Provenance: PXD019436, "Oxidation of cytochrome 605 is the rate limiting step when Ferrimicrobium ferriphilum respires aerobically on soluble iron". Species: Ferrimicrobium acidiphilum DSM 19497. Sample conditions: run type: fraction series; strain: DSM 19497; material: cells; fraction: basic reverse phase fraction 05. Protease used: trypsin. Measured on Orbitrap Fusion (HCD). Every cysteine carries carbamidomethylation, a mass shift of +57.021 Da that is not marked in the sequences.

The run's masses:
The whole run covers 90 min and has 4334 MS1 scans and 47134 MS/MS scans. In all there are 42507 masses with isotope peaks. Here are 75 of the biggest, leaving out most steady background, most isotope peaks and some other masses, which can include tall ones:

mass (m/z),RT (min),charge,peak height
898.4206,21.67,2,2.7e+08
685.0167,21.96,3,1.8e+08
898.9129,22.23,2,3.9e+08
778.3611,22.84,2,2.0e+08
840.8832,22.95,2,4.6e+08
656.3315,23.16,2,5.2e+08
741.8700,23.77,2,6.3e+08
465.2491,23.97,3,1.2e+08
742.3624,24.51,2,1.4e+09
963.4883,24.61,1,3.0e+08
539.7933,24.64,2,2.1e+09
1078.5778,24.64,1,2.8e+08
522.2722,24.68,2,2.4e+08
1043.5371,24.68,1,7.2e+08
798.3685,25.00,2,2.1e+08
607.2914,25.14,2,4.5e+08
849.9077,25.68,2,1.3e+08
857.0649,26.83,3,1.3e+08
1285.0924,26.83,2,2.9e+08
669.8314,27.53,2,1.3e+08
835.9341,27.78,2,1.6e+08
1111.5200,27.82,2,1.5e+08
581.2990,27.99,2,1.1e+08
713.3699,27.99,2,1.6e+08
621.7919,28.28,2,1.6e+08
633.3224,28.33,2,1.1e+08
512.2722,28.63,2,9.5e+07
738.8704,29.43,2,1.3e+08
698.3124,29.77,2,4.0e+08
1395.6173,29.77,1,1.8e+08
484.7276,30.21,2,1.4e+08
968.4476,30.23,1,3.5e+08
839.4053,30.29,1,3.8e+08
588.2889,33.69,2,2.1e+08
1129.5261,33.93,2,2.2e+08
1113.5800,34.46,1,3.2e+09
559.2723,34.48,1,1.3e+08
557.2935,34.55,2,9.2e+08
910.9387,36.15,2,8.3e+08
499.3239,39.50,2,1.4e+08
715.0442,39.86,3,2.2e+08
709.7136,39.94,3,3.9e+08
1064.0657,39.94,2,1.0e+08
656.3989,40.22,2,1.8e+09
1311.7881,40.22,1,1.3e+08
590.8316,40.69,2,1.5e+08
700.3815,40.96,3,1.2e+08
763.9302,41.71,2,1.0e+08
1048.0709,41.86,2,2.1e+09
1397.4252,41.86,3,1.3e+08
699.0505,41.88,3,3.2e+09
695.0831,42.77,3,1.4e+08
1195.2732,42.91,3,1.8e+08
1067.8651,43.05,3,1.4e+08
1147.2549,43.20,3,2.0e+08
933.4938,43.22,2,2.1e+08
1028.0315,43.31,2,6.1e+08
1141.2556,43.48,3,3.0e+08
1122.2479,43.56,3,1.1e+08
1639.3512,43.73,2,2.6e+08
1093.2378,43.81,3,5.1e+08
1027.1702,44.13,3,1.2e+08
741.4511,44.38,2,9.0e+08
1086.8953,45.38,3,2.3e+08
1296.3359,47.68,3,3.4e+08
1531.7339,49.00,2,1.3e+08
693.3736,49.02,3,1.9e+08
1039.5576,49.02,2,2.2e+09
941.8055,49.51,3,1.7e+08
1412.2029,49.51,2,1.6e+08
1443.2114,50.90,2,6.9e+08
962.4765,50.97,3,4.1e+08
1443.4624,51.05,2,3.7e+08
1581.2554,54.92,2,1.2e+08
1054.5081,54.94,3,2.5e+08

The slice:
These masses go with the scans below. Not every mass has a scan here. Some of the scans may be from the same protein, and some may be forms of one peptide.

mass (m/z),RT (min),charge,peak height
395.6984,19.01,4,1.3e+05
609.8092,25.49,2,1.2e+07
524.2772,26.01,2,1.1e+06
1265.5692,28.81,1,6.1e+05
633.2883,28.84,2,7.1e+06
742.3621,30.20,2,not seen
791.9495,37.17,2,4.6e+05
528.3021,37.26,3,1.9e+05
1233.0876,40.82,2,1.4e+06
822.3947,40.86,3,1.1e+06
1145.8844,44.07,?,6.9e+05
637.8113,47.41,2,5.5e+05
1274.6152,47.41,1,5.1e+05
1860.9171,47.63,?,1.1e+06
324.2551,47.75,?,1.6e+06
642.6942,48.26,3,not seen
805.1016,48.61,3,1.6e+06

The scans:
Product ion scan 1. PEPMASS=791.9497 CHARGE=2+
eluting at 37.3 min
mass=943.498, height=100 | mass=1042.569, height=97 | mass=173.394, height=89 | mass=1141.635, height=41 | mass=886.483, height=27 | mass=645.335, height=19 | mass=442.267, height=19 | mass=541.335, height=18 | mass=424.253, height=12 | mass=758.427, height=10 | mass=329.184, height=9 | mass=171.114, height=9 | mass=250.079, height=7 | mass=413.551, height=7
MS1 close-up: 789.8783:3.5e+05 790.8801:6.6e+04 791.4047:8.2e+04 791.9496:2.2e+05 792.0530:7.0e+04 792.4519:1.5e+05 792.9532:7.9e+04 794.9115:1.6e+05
ID: VAASLVVGGALGNLADR
Match probability: 99%
Assigned peaks:
mass=943.498, height=100 [y10] | mass=1042.569, height=97 [y11] | mass=173.394, height=89 [?] | mass=1141.635, height=41 [y12] | mass=886.483, height=27 [y9] | mass=645.335, height=19 [y6] | mass=442.267, height=19 [b5] | mass=541.335, height=18 [b6] | mass=424.253, height=12 [b5-H2O] | mass=758.427, height=10 [y7] | mass=329.184, height=9 [b4] | mass=171.114, height=9 [b2] | mass=250.079, height=7 [?] | mass=413.551, height=7 [?]

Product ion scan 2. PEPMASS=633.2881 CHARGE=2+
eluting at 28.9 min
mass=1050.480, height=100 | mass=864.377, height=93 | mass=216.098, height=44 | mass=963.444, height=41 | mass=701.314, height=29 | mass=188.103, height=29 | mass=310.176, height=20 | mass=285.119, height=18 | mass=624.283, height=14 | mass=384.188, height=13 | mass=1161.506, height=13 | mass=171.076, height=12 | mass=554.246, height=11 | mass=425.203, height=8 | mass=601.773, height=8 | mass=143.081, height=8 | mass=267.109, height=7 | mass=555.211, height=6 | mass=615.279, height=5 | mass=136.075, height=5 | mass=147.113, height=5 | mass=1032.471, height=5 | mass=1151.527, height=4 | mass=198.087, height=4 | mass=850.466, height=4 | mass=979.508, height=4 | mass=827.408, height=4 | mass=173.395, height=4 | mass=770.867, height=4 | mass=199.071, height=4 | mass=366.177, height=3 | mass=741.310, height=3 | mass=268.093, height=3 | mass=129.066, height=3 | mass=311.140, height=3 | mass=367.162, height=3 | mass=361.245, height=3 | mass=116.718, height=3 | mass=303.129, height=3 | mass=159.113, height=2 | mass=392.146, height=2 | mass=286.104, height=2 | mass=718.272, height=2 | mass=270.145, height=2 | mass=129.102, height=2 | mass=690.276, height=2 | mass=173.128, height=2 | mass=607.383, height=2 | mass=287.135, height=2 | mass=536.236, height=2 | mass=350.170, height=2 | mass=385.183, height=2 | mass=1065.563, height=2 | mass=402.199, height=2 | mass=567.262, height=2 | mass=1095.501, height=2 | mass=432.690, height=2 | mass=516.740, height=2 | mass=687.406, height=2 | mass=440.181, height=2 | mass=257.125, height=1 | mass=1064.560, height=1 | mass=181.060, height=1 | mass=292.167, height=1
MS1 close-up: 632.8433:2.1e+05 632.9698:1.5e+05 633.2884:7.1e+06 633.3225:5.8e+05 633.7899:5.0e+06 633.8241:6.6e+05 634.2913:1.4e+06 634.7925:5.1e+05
ID: NTSVYFEDYK
Match probability: 99%
Assigned peaks:
mass=1050.480, height=100 [y8] | mass=864.377, height=93 [y6] | mass=216.098, height=44 [b2] | mass=963.444, height=41 [y7] | mass=701.314, height=29 [y5] | mass=188.103, height=29 [a2] | mass=310.176, height=20 [y2] | mass=285.119, height=18 [b3-H2O] | mass=624.283, height=14 [precursor-H2O²⁺] | mass=384.188, height=13 [b4-H2O] | mass=1161.506, height=13 [?] | mass=171.076, height=12 [?] | mass=554.246, height=11 [y4] | mass=425.203, height=8 [y3] | mass=601.773, height=8 [?] | mass=143.081, height=8 [?] | mass=267.109, height=7 [?] | mass=555.211, height=6 [internal YFED] | mass=615.279, height=5 [?] | mass=136.075, height=5 [immonium Y] | mass=147.113, height=5 [y1] | mass=1032.471, height=5 [y8-H2O] | mass=1151.527, height=4 [y9] | mass=198.087, height=4 [b2-H2O] | mass=850.466, height=4 [?] | mass=979.508, height=4 [?] | mass=827.408, height=4 [?] | mass=173.395, height=4 [?] | mass=770.867, height=4 [?] | mass=199.071, height=4 [b2-NH3] | mass=366.177, height=3 [?] | mass=741.310, height=3 [?] | mass=268.093, height=3 [?] | mass=129.066, height=3 [?] | mass=311.140, height=3 [internal YF] | mass=367.162, height=3 [?] | mass=361.245, height=3 [?] | mass=116.718, height=3 [?] | mass=303.129, height=3 [b3] | mass=159.113, height=2 [?] | mass=392.146, height=2 [internal FED] | mass=286.104, height=2 [b3-NH3] | mass=718.272, height=2 [?] | mass=270.145, height=2 [?] | mass=129.102, height=2 [y1-H2O] | mass=690.276, height=2 [?] | mass=173.128, height=2 [?] | mass=607.383, height=2 [?] | mass=287.135, height=2 [?] | mass=536.236, height=2 [y4-H2O] | mass=350.170, height=2 [internal SVY] | mass=385.183, height=2 [?] | mass=1065.563, height=2 [?] | mass=402.199, height=2 [b4] | mass=567.262, height=2 [y9-H2O²⁺] | mass=1095.501, height=2 [?] | mass=432.690, height=2 [y6²⁺] | mass=516.740, height=2 [y8-H2O²⁺] | mass=687.406, height=2 [?] | mass=440.181, height=2 [internal YFE] | mass=257.125, height=1 [?] | mass=1064.560, height=1 [?] | mass=181.060, height=1 [?] | mass=292.167, height=1 [y2-H2O]
Probable second peptide in the scan: TNAENEFVTIK, 2+, precursor 633.32. Ions: 287.14 = b3, 361.25 = y3, 607.38 = y5, 850.47 = y7, 979.51 = y8

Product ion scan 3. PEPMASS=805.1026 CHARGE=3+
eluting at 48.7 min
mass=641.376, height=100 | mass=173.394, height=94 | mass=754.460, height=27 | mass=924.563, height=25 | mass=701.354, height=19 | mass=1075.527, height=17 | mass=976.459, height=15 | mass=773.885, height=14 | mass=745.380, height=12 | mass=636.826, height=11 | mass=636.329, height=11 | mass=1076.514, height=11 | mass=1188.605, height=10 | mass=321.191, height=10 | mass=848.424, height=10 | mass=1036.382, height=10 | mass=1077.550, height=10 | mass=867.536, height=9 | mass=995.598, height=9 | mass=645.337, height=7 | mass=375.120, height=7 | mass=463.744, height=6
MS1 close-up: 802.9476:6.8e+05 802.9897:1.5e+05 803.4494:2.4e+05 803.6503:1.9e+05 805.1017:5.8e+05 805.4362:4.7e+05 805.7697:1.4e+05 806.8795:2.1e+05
ID: VVGICN(deam)GFQVLTEAGLLPGALQR
Match probability: 70%
Other candidates: VVGICNGFQ(deam)VLTEAGLLPGALQR, 10%
Localization is not certain.
Assigned peaks (best match):
mass=641.376, height=100 [y6] | mass=173.394, height=94 [?] | mass=754.460, height=27 [y7] | mass=924.563, height=25 [y9] | mass=701.354, height=19 [?] | mass=1075.527, height=17 [b10] | mass=976.459, height=15 [b9] | mass=773.885, height=14 [?] | mass=745.380, height=12 [?] | mass=636.826, height=11 [?] | mass=636.329, height=11 [?] | mass=1076.514, height=11 [?] | mass=1188.605, height=10 [b11] | mass=321.191, height=10 [y6²⁺] | mass=848.424, height=10 [?] | mass=1036.382, height=10 [?] | mass=1077.550, height=10 [?] | mass=867.536, height=9 [y8] | mass=995.598, height=9 [y10] | mass=645.337, height=7 [?] | mass=375.120, height=7 [?] | mass=463.744, height=6 [?]

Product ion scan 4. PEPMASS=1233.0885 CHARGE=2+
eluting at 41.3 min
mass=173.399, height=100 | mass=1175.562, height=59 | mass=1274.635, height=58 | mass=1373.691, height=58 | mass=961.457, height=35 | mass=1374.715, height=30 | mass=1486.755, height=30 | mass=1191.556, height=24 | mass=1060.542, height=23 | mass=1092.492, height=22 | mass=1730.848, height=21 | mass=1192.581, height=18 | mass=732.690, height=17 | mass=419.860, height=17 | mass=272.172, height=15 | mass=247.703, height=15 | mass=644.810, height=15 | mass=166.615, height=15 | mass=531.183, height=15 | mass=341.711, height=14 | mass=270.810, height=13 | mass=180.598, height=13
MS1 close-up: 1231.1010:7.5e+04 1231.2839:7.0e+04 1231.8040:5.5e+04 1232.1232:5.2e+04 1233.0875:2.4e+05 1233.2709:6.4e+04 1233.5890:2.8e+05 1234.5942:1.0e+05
ID: VGQATDYDQ(deam)IVVDVETDGSLSPR
Match probability: 75%
Other candidates: VGQ(deam)ATDYDQIVVDVETDGSLSPR, 10%
Localization is not certain.
Assigned peaks (best match):
mass=173.399, height=100 [?] | mass=1175.562, height=59 [y11] | mass=1274.635, height=58 [y12] | mass=1373.691, height=58 [y13] | mass=961.457, height=35 [y9] | mass=1374.715, height=30 [?] | mass=1486.755, height=30 [y14] | mass=1191.556, height=24 [b11] | mass=1060.542, height=23 [y10] | mass=1092.492, height=22 [b10] | mass=1730.848, height=21 [y16] | mass=1192.581, height=18 [?] | mass=732.690, height=17 [?] | mass=419.860, height=17 [?] | mass=272.172, height=15 [y2] | mass=247.703, height=15 [?] | mass=644.810, height=15 [?] | mass=166.615, height=15 [?] | mass=531.183, height=15 [?] | mass=341.711, height=14 [?] | mass=270.810, height=13 [?] | mass=180.598, height=13 [?]

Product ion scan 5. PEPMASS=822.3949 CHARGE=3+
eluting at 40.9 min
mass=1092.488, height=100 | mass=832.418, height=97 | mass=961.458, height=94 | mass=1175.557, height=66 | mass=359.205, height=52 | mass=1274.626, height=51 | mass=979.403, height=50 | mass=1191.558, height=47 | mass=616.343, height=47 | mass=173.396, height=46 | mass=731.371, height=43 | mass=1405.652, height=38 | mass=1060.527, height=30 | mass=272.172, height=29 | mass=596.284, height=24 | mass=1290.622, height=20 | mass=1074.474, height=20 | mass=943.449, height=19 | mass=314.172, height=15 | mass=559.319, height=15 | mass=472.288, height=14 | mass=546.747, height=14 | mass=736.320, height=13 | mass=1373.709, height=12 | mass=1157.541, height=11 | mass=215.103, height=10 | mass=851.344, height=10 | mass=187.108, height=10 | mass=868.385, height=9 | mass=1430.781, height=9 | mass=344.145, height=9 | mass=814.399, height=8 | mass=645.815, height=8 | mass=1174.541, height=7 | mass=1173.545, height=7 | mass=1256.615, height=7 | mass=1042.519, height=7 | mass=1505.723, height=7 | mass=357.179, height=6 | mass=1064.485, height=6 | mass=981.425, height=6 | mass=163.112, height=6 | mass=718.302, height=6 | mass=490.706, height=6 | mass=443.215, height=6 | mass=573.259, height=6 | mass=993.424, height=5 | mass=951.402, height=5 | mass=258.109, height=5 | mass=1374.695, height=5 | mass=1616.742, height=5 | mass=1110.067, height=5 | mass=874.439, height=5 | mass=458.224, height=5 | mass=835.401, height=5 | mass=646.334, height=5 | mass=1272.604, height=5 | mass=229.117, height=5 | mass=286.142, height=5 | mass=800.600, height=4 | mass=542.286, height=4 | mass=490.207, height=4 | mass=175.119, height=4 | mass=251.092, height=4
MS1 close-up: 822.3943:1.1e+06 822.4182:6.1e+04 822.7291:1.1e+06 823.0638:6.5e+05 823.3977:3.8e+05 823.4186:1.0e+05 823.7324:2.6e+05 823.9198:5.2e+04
ID: VGQ(deam)ATDYDQIVVDVETDGSLSPR
Match probability: 95%
Assigned peaks:
mass=1092.488, height=100 [b10] | mass=832.418, height=97 [y8] | mass=961.458, height=94 [y9] | mass=1175.557, height=66 [y11] | mass=359.205, height=52 [y3] | mass=1274.626, height=51 [y12] | mass=979.403, height=50 [b9] | mass=1191.558, height=47 [b11] | mass=616.343, height=47 [y6] | mass=173.396, height=46 [?] | mass=731.371, height=43 [y7] | mass=1405.652, height=38 [b13] | mass=1060.527, height=30 [y10] | mass=272.172, height=29 [y2] | mass=596.284, height=24 [?] | mass=1290.622, height=20 [b12] | mass=1074.474, height=20 [b10-H2O] | mass=943.449, height=19 [y9-H2O] | mass=314.172, height=15 [internal VVD] | mass=559.319, height=15 [y5] | mass=472.288, height=14 [y4] | mass=546.747, height=14 [?] | mass=736.320, height=13 [b7] | mass=1373.709, height=12 [?] | mass=1157.541, height=11 [y11-H2O] | mass=215.103, height=10 [internal VD] | mass=851.344, height=10 [b8] | mass=187.108, height=10 [internal VD-CO] | mass=868.385, height=9 [?] | mass=1430.781, height=9 [?] | mass=344.145, height=9 [internal DVE] | mass=814.399, height=8 [?] | mass=645.815, height=8 [?] | mass=1174.541, height=7 [b11-H2O+i] | mass=1173.545, height=7 [b11-H2O] | mass=1256.615, height=7 [y12-H2O] | mass=1042.519, height=7 [y10-H2O] | mass=1505.723, height=7 [?] | mass=357.179, height=6 [b4] | mass=1064.485, height=6 [a10] | mass=981.425, height=6 [?] | mass=163.112, height=6 [?] | mass=718.302, height=6 [b7-H2O] | mass=490.706, height=6 [?] | mass=443.215, height=6 [internal VDVE] | mass=573.259, height=6 [b6] | mass=993.424, height=5 [?] | mass=951.402, height=5 [a9] | mass=258.109, height=5 [internal GQ(deam)A] | mass=1374.695, height=5 [?] | mass=1616.742, height=5 [b15-NH3] | mass=1110.067, height=5 [?] | mass=874.439, height=5 [?] | mass=458.224, height=5 [b5] | mass=835.401, height=5 [?] | mass=646.334, height=5 [?] | mass=1272.604, height=5 [b12-H2O] | mass=229.117, height=5 [internal VE] | mass=286.142, height=5 [b3] | mass=800.600, height=4 [?] | mass=542.286, height=4 [?] | mass=490.207, height=4 [?] | mass=175.119, height=4 [y1] | mass=251.092, height=4 [?]

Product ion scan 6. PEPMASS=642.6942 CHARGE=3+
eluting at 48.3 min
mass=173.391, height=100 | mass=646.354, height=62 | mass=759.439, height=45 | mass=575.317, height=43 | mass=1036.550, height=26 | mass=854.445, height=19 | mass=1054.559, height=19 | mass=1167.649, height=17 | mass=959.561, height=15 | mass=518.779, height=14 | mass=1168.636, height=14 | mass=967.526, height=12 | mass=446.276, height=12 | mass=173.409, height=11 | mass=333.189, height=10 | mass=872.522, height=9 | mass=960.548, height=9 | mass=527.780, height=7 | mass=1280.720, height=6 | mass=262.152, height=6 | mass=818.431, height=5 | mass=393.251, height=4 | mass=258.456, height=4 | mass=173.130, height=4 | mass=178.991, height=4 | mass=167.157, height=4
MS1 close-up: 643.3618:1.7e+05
ID: VEDRPGSLLSILAEIASR
Match probability: 99%
Assigned peaks:
mass=173.391, height=100 [?] | mass=646.354, height=62 [y6] | mass=759.439, height=45 [y7] | mass=575.317, height=43 [y5] | mass=1036.550, height=26 [b10-H2O] | mass=854.445, height=19 [b8] | mass=1054.559, height=19 [b10] | mass=1167.649, height=17 [b11] | mass=959.561, height=15 [y9] | mass=518.779, height=14 [b10-H2O²⁺] | mass=1168.636, height=14 [?] | mass=967.526, height=12 [b9] | mass=446.276, height=12 [y4] | mass=173.409, height=11 [?] | mass=333.189, height=10 [y3] | mass=872.522, height=9 [y8] | mass=960.548, height=9 [?] | mass=527.780, height=7 [b10²⁺] | mass=1280.720, height=6 [b12] | mass=262.152, height=6 [y2] | mass=818.431, height=5 [?] | mass=393.251, height=4 [?] | mass=258.456, height=4 [?] | mass=173.130, height=4 [?] | mass=178.991, height=4 [?] | mass=167.157, height=4 [?]

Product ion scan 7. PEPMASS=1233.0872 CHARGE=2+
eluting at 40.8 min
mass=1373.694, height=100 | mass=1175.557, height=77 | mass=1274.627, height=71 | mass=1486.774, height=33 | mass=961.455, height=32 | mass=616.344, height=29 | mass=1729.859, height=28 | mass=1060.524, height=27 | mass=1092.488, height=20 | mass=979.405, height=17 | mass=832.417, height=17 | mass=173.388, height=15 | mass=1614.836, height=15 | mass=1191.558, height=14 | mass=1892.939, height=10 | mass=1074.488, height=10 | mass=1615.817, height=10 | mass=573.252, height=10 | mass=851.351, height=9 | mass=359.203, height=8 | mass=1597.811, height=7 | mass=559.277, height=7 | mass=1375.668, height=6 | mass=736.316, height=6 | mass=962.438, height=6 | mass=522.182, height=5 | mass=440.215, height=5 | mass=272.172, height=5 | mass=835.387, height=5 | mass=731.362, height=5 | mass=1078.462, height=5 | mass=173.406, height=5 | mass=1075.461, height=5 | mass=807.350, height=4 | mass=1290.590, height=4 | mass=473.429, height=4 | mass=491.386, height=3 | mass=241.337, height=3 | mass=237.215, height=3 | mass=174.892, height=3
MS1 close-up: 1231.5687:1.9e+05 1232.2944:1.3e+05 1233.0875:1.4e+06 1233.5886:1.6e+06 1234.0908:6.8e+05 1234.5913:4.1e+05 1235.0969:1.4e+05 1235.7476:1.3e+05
Same neutral mass as scan 5, in a different charge state and at about the same time. The peaks in common include scan 5's y3, y6, y7, y8, y9, y10, y11 and y12.
ID: VGQ(deam)ATDYDQIVVDVETDGSLSPR
Match probability: 90%
Assigned peaks:
mass=1373.694, height=100 [y13] | mass=1175.557, height=77 [y11] | mass=1274.627, height=71 [y12] | mass=1486.774, height=33 [y14] | mass=961.455, height=32 [y9] | mass=616.344, height=29 [y6] | mass=1729.859, height=28 [y16] | mass=1060.524, height=27 [y10] | mass=1092.488, height=20 [b10] | mass=979.405, height=17 [b9] | mass=832.417, height=17 [y8] | mass=173.388, height=15 [?] | mass=1614.836, height=15 [y15] | mass=1191.558, height=14 [b11] | mass=1892.939, height=10 [y17] | mass=1074.488, height=10 [b10-H2O] | mass=1615.817, height=10 [?] | mass=573.252, height=10 [b6] | mass=851.351, height=9 [b8] | mass=359.203, height=8 [y3] | mass=1597.811, height=7 [y15-NH3] | mass=559.277, height=7 [?] | mass=1375.668, height=6 [?] | mass=736.316, height=6 [b7] | mass=962.438, height=6 [?] | mass=522.182, height=5 [internal DYDQ] | mass=440.215, height=5 [b5-H2O] | mass=272.172, height=5 [y2] | mass=835.387, height=5 [?] | mass=731.362, height=5 [y7] | mass=1078.462, height=5 [?] | mass=173.406, height=5 [?] | mass=1075.461, height=5 [b10-NH3] | mass=807.350, height=4 [?] | mass=1290.590, height=4 [?] | mass=473.429, height=4 [?] | mass=491.386, height=3 [?] | mass=241.337, height=3 [?] | mass=237.215, height=3 [?] | mass=174.892, height=3 [?]

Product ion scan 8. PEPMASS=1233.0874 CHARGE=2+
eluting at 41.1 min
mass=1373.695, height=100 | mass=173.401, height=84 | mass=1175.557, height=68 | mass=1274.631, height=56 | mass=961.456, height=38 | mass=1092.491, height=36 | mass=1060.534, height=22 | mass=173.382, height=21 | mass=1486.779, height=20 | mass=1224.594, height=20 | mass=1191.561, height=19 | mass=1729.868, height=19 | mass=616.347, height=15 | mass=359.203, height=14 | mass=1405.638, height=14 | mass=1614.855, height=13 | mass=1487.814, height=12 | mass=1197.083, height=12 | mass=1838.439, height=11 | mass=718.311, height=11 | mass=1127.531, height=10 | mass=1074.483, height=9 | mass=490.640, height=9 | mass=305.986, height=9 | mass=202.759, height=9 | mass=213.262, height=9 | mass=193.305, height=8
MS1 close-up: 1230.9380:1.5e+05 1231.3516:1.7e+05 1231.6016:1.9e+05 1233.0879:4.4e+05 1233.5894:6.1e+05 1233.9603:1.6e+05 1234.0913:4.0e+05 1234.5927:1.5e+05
Same precursor as scan 7 and at about the same time. Recurring here: that scan's y9, y10, y11, y12, y13, y14, y15 and y16.
ID: VGQ(deam)ATDYDQIVVDVETDGSLSPR
Match probability: 80%
Assigned peaks:
mass=1373.695, height=100 [y13] | mass=173.401, height=84 [?] | mass=1175.557, height=68 [y11] | mass=1274.631, height=56 [y12] | mass=961.456, height=38 [y9] | mass=1092.491, height=36 [b10] | mass=1060.534, height=22 [y10] | mass=173.382, height=21 [?] | mass=1486.779, height=20 [y14] | mass=1224.594, height=20 [precursor-NH3²⁺] | mass=1191.561, height=19 [b11] | mass=1729.868, height=19 [y16] | mass=616.347, height=15 [y6] | mass=359.203, height=14 [y3] | mass=1405.638, height=14 [b13] | mass=1614.855, height=13 [y15] | mass=1487.814, height=12 [?] | mass=1197.083, height=12 [?] | mass=1838.439, height=11 [?] | mass=718.311, height=11 [b7-H2O] | mass=1127.531, height=10 [?] | mass=1074.483, height=9 [b10-H2O] | mass=490.640, height=9 [?] | mass=305.986, height=9 [?] | mass=202.759, height=9 [?] | mass=213.262, height=9 [?] | mass=193.305, height=8 [?]

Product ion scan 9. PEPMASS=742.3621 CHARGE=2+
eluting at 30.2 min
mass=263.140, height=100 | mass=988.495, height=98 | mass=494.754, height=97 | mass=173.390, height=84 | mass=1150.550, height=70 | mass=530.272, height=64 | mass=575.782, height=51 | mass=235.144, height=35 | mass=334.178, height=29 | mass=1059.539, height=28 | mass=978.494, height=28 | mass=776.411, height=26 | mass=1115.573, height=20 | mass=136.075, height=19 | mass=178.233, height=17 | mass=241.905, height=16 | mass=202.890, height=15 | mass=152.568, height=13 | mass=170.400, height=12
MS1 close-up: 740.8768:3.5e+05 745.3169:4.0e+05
ID: no reliable match

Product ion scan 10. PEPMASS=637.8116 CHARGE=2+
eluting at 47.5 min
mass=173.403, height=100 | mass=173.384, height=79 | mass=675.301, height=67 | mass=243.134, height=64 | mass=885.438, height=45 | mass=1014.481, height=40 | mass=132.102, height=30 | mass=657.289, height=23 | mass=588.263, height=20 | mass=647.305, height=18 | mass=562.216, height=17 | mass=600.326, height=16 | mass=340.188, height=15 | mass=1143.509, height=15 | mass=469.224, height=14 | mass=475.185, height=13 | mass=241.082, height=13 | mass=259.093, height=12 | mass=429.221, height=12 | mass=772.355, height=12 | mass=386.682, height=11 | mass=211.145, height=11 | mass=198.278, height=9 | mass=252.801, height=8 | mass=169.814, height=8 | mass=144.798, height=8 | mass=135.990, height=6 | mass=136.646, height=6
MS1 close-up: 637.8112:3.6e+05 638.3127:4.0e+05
ID: SPDFDLPIEEL
Match probability: 98%
Assigned peaks:
mass=173.403, height=100 [?] | mass=173.384, height=79 [?] | mass=675.301, height=67 [b6] | mass=243.134, height=64 [y2-H2O] | mass=885.438, height=45 [b8] | mass=1014.481, height=40 [b9] | mass=132.102, height=30 [y1] | mass=657.289, height=23 [b6-H2O] | mass=588.263, height=20 [?] | mass=647.305, height=18 [a6] | mass=562.216, height=17 [b5] | mass=600.326, height=16 [y5] | mass=340.188, height=15 [internal PIE] | mass=1143.509, height=15 [?] | mass=469.224, height=14 [?] | mass=475.185, height=13 [internal PDFD] | mass=241.082, height=13 [internal EE-H2O] | mass=259.093, height=12 [internal EE] | mass=429.221, height=12 [?] | mass=772.355, height=12 [b7] | mass=386.682, height=11 [?] | mass=211.145, height=11 [internal LP] | mass=198.278, height=9 [?] | mass=252.801, height=8 [?] | mass=169.814, height=8 [?] | mass=144.798, height=8 [?] | mass=135.990, height=6 [?] | mass=136.646, height=6 [?]

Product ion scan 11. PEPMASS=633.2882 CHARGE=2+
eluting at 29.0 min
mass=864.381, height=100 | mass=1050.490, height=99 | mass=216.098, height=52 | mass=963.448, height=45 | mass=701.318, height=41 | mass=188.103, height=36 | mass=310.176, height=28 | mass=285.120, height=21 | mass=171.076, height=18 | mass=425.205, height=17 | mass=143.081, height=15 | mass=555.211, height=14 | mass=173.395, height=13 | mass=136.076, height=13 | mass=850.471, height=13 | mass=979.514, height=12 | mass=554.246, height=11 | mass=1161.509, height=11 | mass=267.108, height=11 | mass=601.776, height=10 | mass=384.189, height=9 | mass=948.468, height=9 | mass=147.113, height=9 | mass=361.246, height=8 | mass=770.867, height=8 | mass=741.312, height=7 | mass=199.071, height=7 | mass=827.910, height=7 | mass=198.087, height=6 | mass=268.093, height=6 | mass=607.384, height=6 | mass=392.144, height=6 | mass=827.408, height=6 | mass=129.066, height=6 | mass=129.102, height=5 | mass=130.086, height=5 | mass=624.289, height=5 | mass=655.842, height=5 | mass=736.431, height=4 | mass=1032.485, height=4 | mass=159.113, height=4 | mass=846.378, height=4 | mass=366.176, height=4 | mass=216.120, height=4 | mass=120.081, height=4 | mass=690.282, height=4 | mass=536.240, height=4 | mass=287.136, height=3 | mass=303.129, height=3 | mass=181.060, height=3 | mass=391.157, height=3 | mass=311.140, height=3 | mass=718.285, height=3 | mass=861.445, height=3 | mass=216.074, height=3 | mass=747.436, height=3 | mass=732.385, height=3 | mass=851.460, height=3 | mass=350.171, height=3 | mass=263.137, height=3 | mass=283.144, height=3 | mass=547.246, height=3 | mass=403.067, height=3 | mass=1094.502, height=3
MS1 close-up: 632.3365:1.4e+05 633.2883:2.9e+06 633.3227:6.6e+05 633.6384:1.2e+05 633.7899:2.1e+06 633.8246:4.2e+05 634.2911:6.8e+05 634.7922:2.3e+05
Same precursor as scan 2 and at about the same time. Shared peaks include scan 2's b3, y1, y2, y3, y4, y5, y6 and y7.
ID: NTSVYFEDYK
Match probability: 99%
Assigned peaks:
mass=864.381, height=100 [y6] | mass=1050.490, height=99 [?] | mass=216.098, height=52 [b2] | mass=963.448, height=45 [y7] | mass=701.318, height=41 [y5] | mass=188.103, height=36 [a2] | mass=310.176, height=28 [y2] | mass=285.120, height=21 [b3-H2O] | mass=171.076, height=18 [?] | mass=425.205, height=17 [y3] | mass=143.081, height=15 [?] | mass=555.211, height=14 [internal YFED] | mass=173.395, height=13 [?] | mass=136.076, height=13 [immonium Y] | mass=850.471, height=13 [?] | mass=979.514, height=12 [?] | mass=554.246, height=11 [y4] | mass=1161.509, height=11 [?] | mass=267.108, height=11 [?] | mass=601.776, height=10 [?] | mass=384.189, height=9 [b4-H2O] | mass=948.468, height=9 [?] | mass=147.113, height=9 [y1] | mass=361.246, height=8 [?] | mass=770.867, height=8 [?] | mass=741.312, height=7 [?] | mass=199.071, height=7 [b2-NH3] | mass=827.910, height=7 [?] | mass=198.087, height=6 [b2-H2O] | mass=268.093, height=6 [?] | mass=607.384, height=6 [?] | mass=392.144, height=6 [internal FED] | mass=827.408, height=6 [?] | mass=129.066, height=6 [?] | mass=129.102, height=5 [y1-H2O] | mass=130.086, height=5 [y1-NH3] | mass=624.289, height=5 [precursor-H2O²⁺] | mass=655.842, height=5 [?] | mass=736.431, height=4 [?] | mass=1032.485, height=4 [?] | mass=159.113, height=4 [?] | mass=846.378, height=4 [?] | mass=366.176, height=4 [?] | mass=216.120, height=4 [?] | mass=120.081, height=4 [immonium F] | mass=690.282, height=4 [?] | mass=536.240, height=4 [y4-H2O] | mass=287.136, height=3 [?] | mass=303.129, height=3 [b3] | mass=181.060, height=3 [?] | mass=391.157, height=3 [?] | mass=311.140, height=3 [internal YF] | mass=718.285, height=3 [?] | mass=861.445, height=3 [?] | mass=216.074, height=3 [?] | mass=747.436, height=3 [?] | mass=732.385, height=3 [?] | mass=851.460, height=3 [?] | mass=350.171, height=3 [internal SVY] | mass=263.137, height=3 [internal VY] | mass=283.144, height=3 [internal YF-CO] | mass=547.246, height=3 [?] | mass=403.067, height=3 [?] | mass=1094.502, height=3 [?]
Probable second peptide in the scan: TNAENEFVTIK, 2+, precursor 633.32. Ions: 287.14 = b3, 361.25 = y3, 607.38 = y5, 850.47 = y7, 979.51 = y8

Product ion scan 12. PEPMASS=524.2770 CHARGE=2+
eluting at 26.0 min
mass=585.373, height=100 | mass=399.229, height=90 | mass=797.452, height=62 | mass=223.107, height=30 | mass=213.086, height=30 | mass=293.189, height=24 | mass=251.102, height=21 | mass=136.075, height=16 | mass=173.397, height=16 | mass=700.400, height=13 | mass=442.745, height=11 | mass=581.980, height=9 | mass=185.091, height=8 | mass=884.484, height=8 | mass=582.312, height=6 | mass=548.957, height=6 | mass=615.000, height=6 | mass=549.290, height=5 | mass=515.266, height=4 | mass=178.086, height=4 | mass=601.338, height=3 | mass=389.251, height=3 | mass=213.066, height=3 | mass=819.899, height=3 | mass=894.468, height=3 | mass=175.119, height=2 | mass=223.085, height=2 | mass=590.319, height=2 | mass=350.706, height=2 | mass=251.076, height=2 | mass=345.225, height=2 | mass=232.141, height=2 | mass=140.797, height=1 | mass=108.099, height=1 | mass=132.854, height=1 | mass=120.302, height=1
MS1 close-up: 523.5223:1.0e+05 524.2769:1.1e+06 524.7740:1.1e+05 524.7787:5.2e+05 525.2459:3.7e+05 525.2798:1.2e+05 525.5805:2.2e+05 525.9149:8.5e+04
ID: YSPDPVTIR
Match probability: 99%
Assigned peaks:
mass=585.373, height=100 [y5] | mass=399.229, height=90 [y7²⁺] | mass=797.452, height=62 [y7] | mass=223.107, height=30 [a2] | mass=213.086, height=30 [internal PD] | mass=293.189, height=24 [y5²⁺] | mass=251.102, height=21 [b2] | mass=136.075, height=16 [immonium Y] | mass=173.397, height=16 [?] | mass=700.400, height=13 [y6] | mass=442.745, height=11 [y8²⁺] | mass=581.980, height=9 [?] | mass=185.091, height=8 [internal SP] | mass=884.484, height=8 [y8] | mass=582.312, height=6 [?] | mass=548.957, height=6 [?] | mass=615.000, height=6 [?] | mass=549.290, height=5 [?] | mass=515.266, height=4 [precursor-H2O²⁺] | mass=178.086, height=4 [?] | mass=601.338, height=3 [?] | mass=389.251, height=3 [y3] | mass=213.066, height=3 [?] | mass=819.899, height=3 [?] | mass=894.468, height=3 [?] | mass=175.119, height=2 [y1] | mass=223.085, height=2 [?] | mass=590.319, height=2 [?] | mass=350.706, height=2 [y6²⁺] | mass=251.076, height=2 [?] | mass=345.225, height=2 [?] | mass=232.141, height=2 [?] | mass=140.797, height=1 [?] | mass=108.099, height=1 [?] | mass=132.854, height=1 [?] | mass=120.302, height=1 [?]

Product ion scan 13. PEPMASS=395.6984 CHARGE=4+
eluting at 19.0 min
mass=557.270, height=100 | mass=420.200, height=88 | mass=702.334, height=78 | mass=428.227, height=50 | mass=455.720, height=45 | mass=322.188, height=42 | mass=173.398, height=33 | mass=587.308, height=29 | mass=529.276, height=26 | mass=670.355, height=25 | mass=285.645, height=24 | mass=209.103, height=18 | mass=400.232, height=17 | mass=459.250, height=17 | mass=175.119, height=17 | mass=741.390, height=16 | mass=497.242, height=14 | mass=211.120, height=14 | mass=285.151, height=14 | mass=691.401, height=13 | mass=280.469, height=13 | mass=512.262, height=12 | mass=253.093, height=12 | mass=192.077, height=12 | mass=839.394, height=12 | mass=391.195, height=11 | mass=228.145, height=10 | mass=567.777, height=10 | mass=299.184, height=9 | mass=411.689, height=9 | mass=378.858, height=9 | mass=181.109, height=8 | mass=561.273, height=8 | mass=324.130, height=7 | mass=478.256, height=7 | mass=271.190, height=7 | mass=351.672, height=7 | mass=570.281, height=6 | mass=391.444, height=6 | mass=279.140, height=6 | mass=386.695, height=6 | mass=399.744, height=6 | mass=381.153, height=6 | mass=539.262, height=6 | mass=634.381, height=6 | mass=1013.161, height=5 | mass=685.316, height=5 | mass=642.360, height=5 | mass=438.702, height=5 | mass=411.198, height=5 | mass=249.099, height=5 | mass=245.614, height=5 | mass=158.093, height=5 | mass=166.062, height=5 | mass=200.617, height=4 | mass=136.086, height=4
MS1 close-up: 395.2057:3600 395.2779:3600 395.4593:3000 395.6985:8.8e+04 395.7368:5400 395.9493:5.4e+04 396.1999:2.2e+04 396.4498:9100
ID: ARAEELAHDQHFR
Match probability: 99%
Assigned peaks:
mass=557.270, height=100 [b5] | mass=420.200, height=88 [y6²⁺] | mass=702.334, height=78 [y5] | mass=428.227, height=50 [b4] | mass=455.720, height=45 [y7²⁺] | mass=322.188, height=42 [y2] | mass=173.398, height=33 [?] | mass=587.308, height=29 [y4] | mass=529.276, height=26 [a5] | mass=670.355, height=25 [b6] | mass=285.645, height=24 [y4-NH3²⁺] | mass=209.103, height=18 [internal AH] | mass=400.232, height=17 [a4] | mass=459.250, height=17 [y3] | mass=175.119, height=17 [y1] | mass=741.390, height=16 [b7] | mass=497.242, height=14 [b9²⁺] | mass=211.120, height=14 [b2-NH3] | mass=285.151, height=14 [?] | mass=691.401, height=13 [?] | mass=280.469, height=13 [y6³⁺] | mass=512.262, height=12 [y8²⁺] | mass=253.093, height=12 [internal HD] | mass=192.077, height=12 [?] | mass=839.394, height=12 [y6] | mass=391.195, height=11 [precursor-H2O⁴⁺] | mass=228.145, height=10 [b2] | mass=567.777, height=10 [y9-H2O²⁺] | mass=299.184, height=9 [b3] | mass=411.689, height=9 [y6-NH3²⁺] | mass=378.858, height=9 [?] | mass=181.109, height=8 [internal AH-CO] | mass=561.273, height=8 [b10²⁺] | mass=324.130, height=7 [internal AHD] | mass=478.256, height=7 [?] | mass=271.190, height=7 [a3] | mass=351.672, height=7 [y5²⁺] | mass=570.281, height=6 [y4-NH3] | mass=391.444, height=6 [precursor-NH3⁴⁺] | mass=279.140, height=6 [b5²⁺] | mass=386.695, height=6 [?] | mass=399.744, height=6 [?] | mass=381.153, height=6 [internal HDQ] | mass=539.262, height=6 [b5-H2O] | mass=634.381, height=6 [?] | mass=1013.161, height=5 [?] | mass=685.316, height=5 [?] | mass=642.360, height=5 [a6] | mass=438.702, height=5 [?] | mass=411.198, height=5 [b4-NH3] | mass=249.099, height=5 [?] | mass=245.614, height=5 [?] | mass=158.093, height=5 [y1-NH3] | mass=166.062, height=5 [?] | mass=200.617, height=4 [?] | mass=136.086, height=4 [?]

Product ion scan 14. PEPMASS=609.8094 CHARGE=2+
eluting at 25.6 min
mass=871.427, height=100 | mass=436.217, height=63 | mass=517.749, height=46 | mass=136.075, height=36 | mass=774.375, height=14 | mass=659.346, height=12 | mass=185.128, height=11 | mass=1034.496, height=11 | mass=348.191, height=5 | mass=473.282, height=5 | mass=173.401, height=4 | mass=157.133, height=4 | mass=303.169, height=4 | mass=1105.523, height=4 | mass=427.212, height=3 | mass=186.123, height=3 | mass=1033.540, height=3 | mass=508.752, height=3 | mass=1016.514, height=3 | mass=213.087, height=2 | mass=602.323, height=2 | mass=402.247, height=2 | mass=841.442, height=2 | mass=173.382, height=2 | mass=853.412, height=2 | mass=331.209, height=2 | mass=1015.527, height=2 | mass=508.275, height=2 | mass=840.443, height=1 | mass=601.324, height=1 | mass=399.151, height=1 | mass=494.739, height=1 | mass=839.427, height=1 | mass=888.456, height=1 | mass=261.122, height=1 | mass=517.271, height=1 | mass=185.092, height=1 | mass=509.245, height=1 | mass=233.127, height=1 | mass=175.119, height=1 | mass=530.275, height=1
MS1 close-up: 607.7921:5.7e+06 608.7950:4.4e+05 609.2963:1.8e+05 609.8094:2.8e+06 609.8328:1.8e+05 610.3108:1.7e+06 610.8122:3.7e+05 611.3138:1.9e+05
ID: LAYPDGEAAGVR
Match probability: 99%
Assigned peaks:
mass=871.427, height=100 [y9] | mass=436.217, height=63 [y9²⁺] | mass=517.749, height=46 [y10²⁺] | mass=136.075, height=36 [immonium Y] | mass=774.375, height=14 [y8] | mass=659.346, height=12 [y7] | mass=185.128, height=11 [b2] | mass=1034.496, height=11 [y10] | mass=348.191, height=5 [b3] | mass=473.282, height=5 [y5] | mass=173.401, height=4 [?] | mass=157.133, height=4 [a2] | mass=303.169, height=4 [?] | mass=1105.523, height=4 [y11] | mass=427.212, height=3 [y9-H2O²⁺] | mass=186.123, height=3 [?] | mass=1033.540, height=3 [?] | mass=508.752, height=3 [?] | mass=1016.514, height=3 [?] | mass=213.087, height=2 [internal PD] | mass=602.323, height=2 [y6] | mass=402.247, height=2 [y4] | mass=841.442, height=2 [?] | mass=173.382, height=2 [?] | mass=853.412, height=2 [y9-H2O] | mass=331.209, height=2 [y3] | mass=1015.527, height=2 [?] | mass=508.275, height=2 [?] | mass=840.443, height=1 [?] | mass=601.324, height=1 [?] | mass=399.151, height=1 [internal PDGE] | mass=494.739, height=1 [?] | mass=839.427, height=1 [?] | mass=888.456, height=1 [?] | mass=261.122, height=1 [internal YP] | mass=517.271, height=1 [?] | mass=185.092, height=1 [internal PD-CO] | mass=509.245, height=1 [?] | mass=233.127, height=1 [internal YP-CO] | mass=175.119, height=1 [y1] | mass=530.275, height=1 [?]

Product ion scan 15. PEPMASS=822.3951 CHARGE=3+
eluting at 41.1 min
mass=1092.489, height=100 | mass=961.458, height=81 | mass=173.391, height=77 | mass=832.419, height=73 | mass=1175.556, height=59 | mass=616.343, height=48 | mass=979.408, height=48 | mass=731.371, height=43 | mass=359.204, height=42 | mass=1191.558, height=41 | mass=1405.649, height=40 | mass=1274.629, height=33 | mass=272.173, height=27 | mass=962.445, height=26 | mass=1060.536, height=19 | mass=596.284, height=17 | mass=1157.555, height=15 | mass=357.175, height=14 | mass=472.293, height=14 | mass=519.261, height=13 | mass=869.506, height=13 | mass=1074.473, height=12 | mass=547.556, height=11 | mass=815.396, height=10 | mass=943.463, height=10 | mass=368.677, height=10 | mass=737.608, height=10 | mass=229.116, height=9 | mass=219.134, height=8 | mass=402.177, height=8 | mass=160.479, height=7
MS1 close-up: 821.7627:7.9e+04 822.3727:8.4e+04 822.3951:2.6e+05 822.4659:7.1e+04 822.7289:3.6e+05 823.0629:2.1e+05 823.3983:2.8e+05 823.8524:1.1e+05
Same precursor as scan 5 and at about the same time. Shared peaks include that scan's y4, y6, y7, y8, y9, y10, y11 and y12.
ID: VGQ(deam)ATDYDQIVVDVETDGSLSPR
Match probability: 75%
Other candidates: VGQATDYDQ(deam)IVVDVETDGSLSPR, 20%
Localization is not certain.
Assigned peaks (best match):
mass=1092.489, height=100 [b10] | mass=961.458, height=81 [y9] | mass=173.391, height=77 [?] | mass=832.419, height=73 [y8] | mass=1175.556, height=59 [y11] | mass=616.343, height=48 [y6] | mass=979.408, height=48 [b9] | mass=731.371, height=43 [y7] | mass=359.204, height=42 [y3] | mass=1191.558, height=41 [b11] | mass=1405.649, height=40 [b13] | mass=1274.629, height=33 [y12] | mass=272.173, height=27 [y2] | mass=962.445, height=26 [?] | mass=1060.536, height=19 [y10] | mass=596.284, height=17 [?] | mass=1157.555, height=15 [y11-H2O] | mass=357.175, height=14 [b4] | mass=472.293, height=14 [y4] | mass=519.261, height=13 [?] | mass=869.506, height=13 [?] | mass=1074.473, height=12 [b10-H2O] | mass=547.556, height=11 [?] | mass=815.396, height=10 [y8-NH3] | mass=943.463, height=10 [?] | mass=368.677, height=10 [?] | mass=737.608, height=10 [?] | mass=229.116, height=9 [?] | mass=219.134, height=8 [?] | mass=402.177, height=8 [?] | mass=160.479, height=7 [?]

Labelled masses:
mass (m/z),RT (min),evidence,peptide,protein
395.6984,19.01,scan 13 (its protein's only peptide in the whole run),ARAEELAHDQHFR,rsmG (rests on one peptide)
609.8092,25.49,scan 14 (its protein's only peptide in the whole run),LAYPDGEAAGVR,hddC1 (rests on one peptide)
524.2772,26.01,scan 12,YSPDPVTIR,rpoA
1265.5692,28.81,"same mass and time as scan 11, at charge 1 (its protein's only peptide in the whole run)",NTSVYFEDYK,typA (rests on one peptide)
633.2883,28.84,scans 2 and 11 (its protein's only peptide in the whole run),NTSVYFEDYK,typA (rests on one peptide)
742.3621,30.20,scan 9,not assigned,-
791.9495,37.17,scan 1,VAASLVVGGALGNLADR,lspA1
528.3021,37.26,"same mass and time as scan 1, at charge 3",VAASLVVGGALGNLADR,lspA1
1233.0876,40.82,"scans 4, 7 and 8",VGQ(deam)ATDYDQIVVDVETDGSLSPR,rpoA
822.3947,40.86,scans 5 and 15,VGQ(deam)ATDYDQIVVDVETDGSLSPR,rpoA
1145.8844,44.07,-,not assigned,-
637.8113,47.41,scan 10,SPDFDLPIEEL,rpoA
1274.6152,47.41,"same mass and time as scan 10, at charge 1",SPDFDLPIEEL,rpoA
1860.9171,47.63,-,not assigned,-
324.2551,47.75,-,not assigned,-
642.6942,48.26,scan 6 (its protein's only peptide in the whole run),VEDRPGSLLSILAEIASR,pheA1 (rests on one peptide)
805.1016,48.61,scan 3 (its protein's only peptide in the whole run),VVGICN(deam)GFQVLTEAGLLPGALQR (uncertain),"purQ, if the peptide is right (rests on one peptide)"

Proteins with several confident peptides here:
- Scans 4, 5, 7, 10, 12 and 15: 3 peptides of DNA-directed RNA polymerase subunit alpha (rpoA, A0A0D8FWV2). These scans cover residues 89-97, 183-205 and 244-254 of its 312 residues. Scan 8 may belong here too.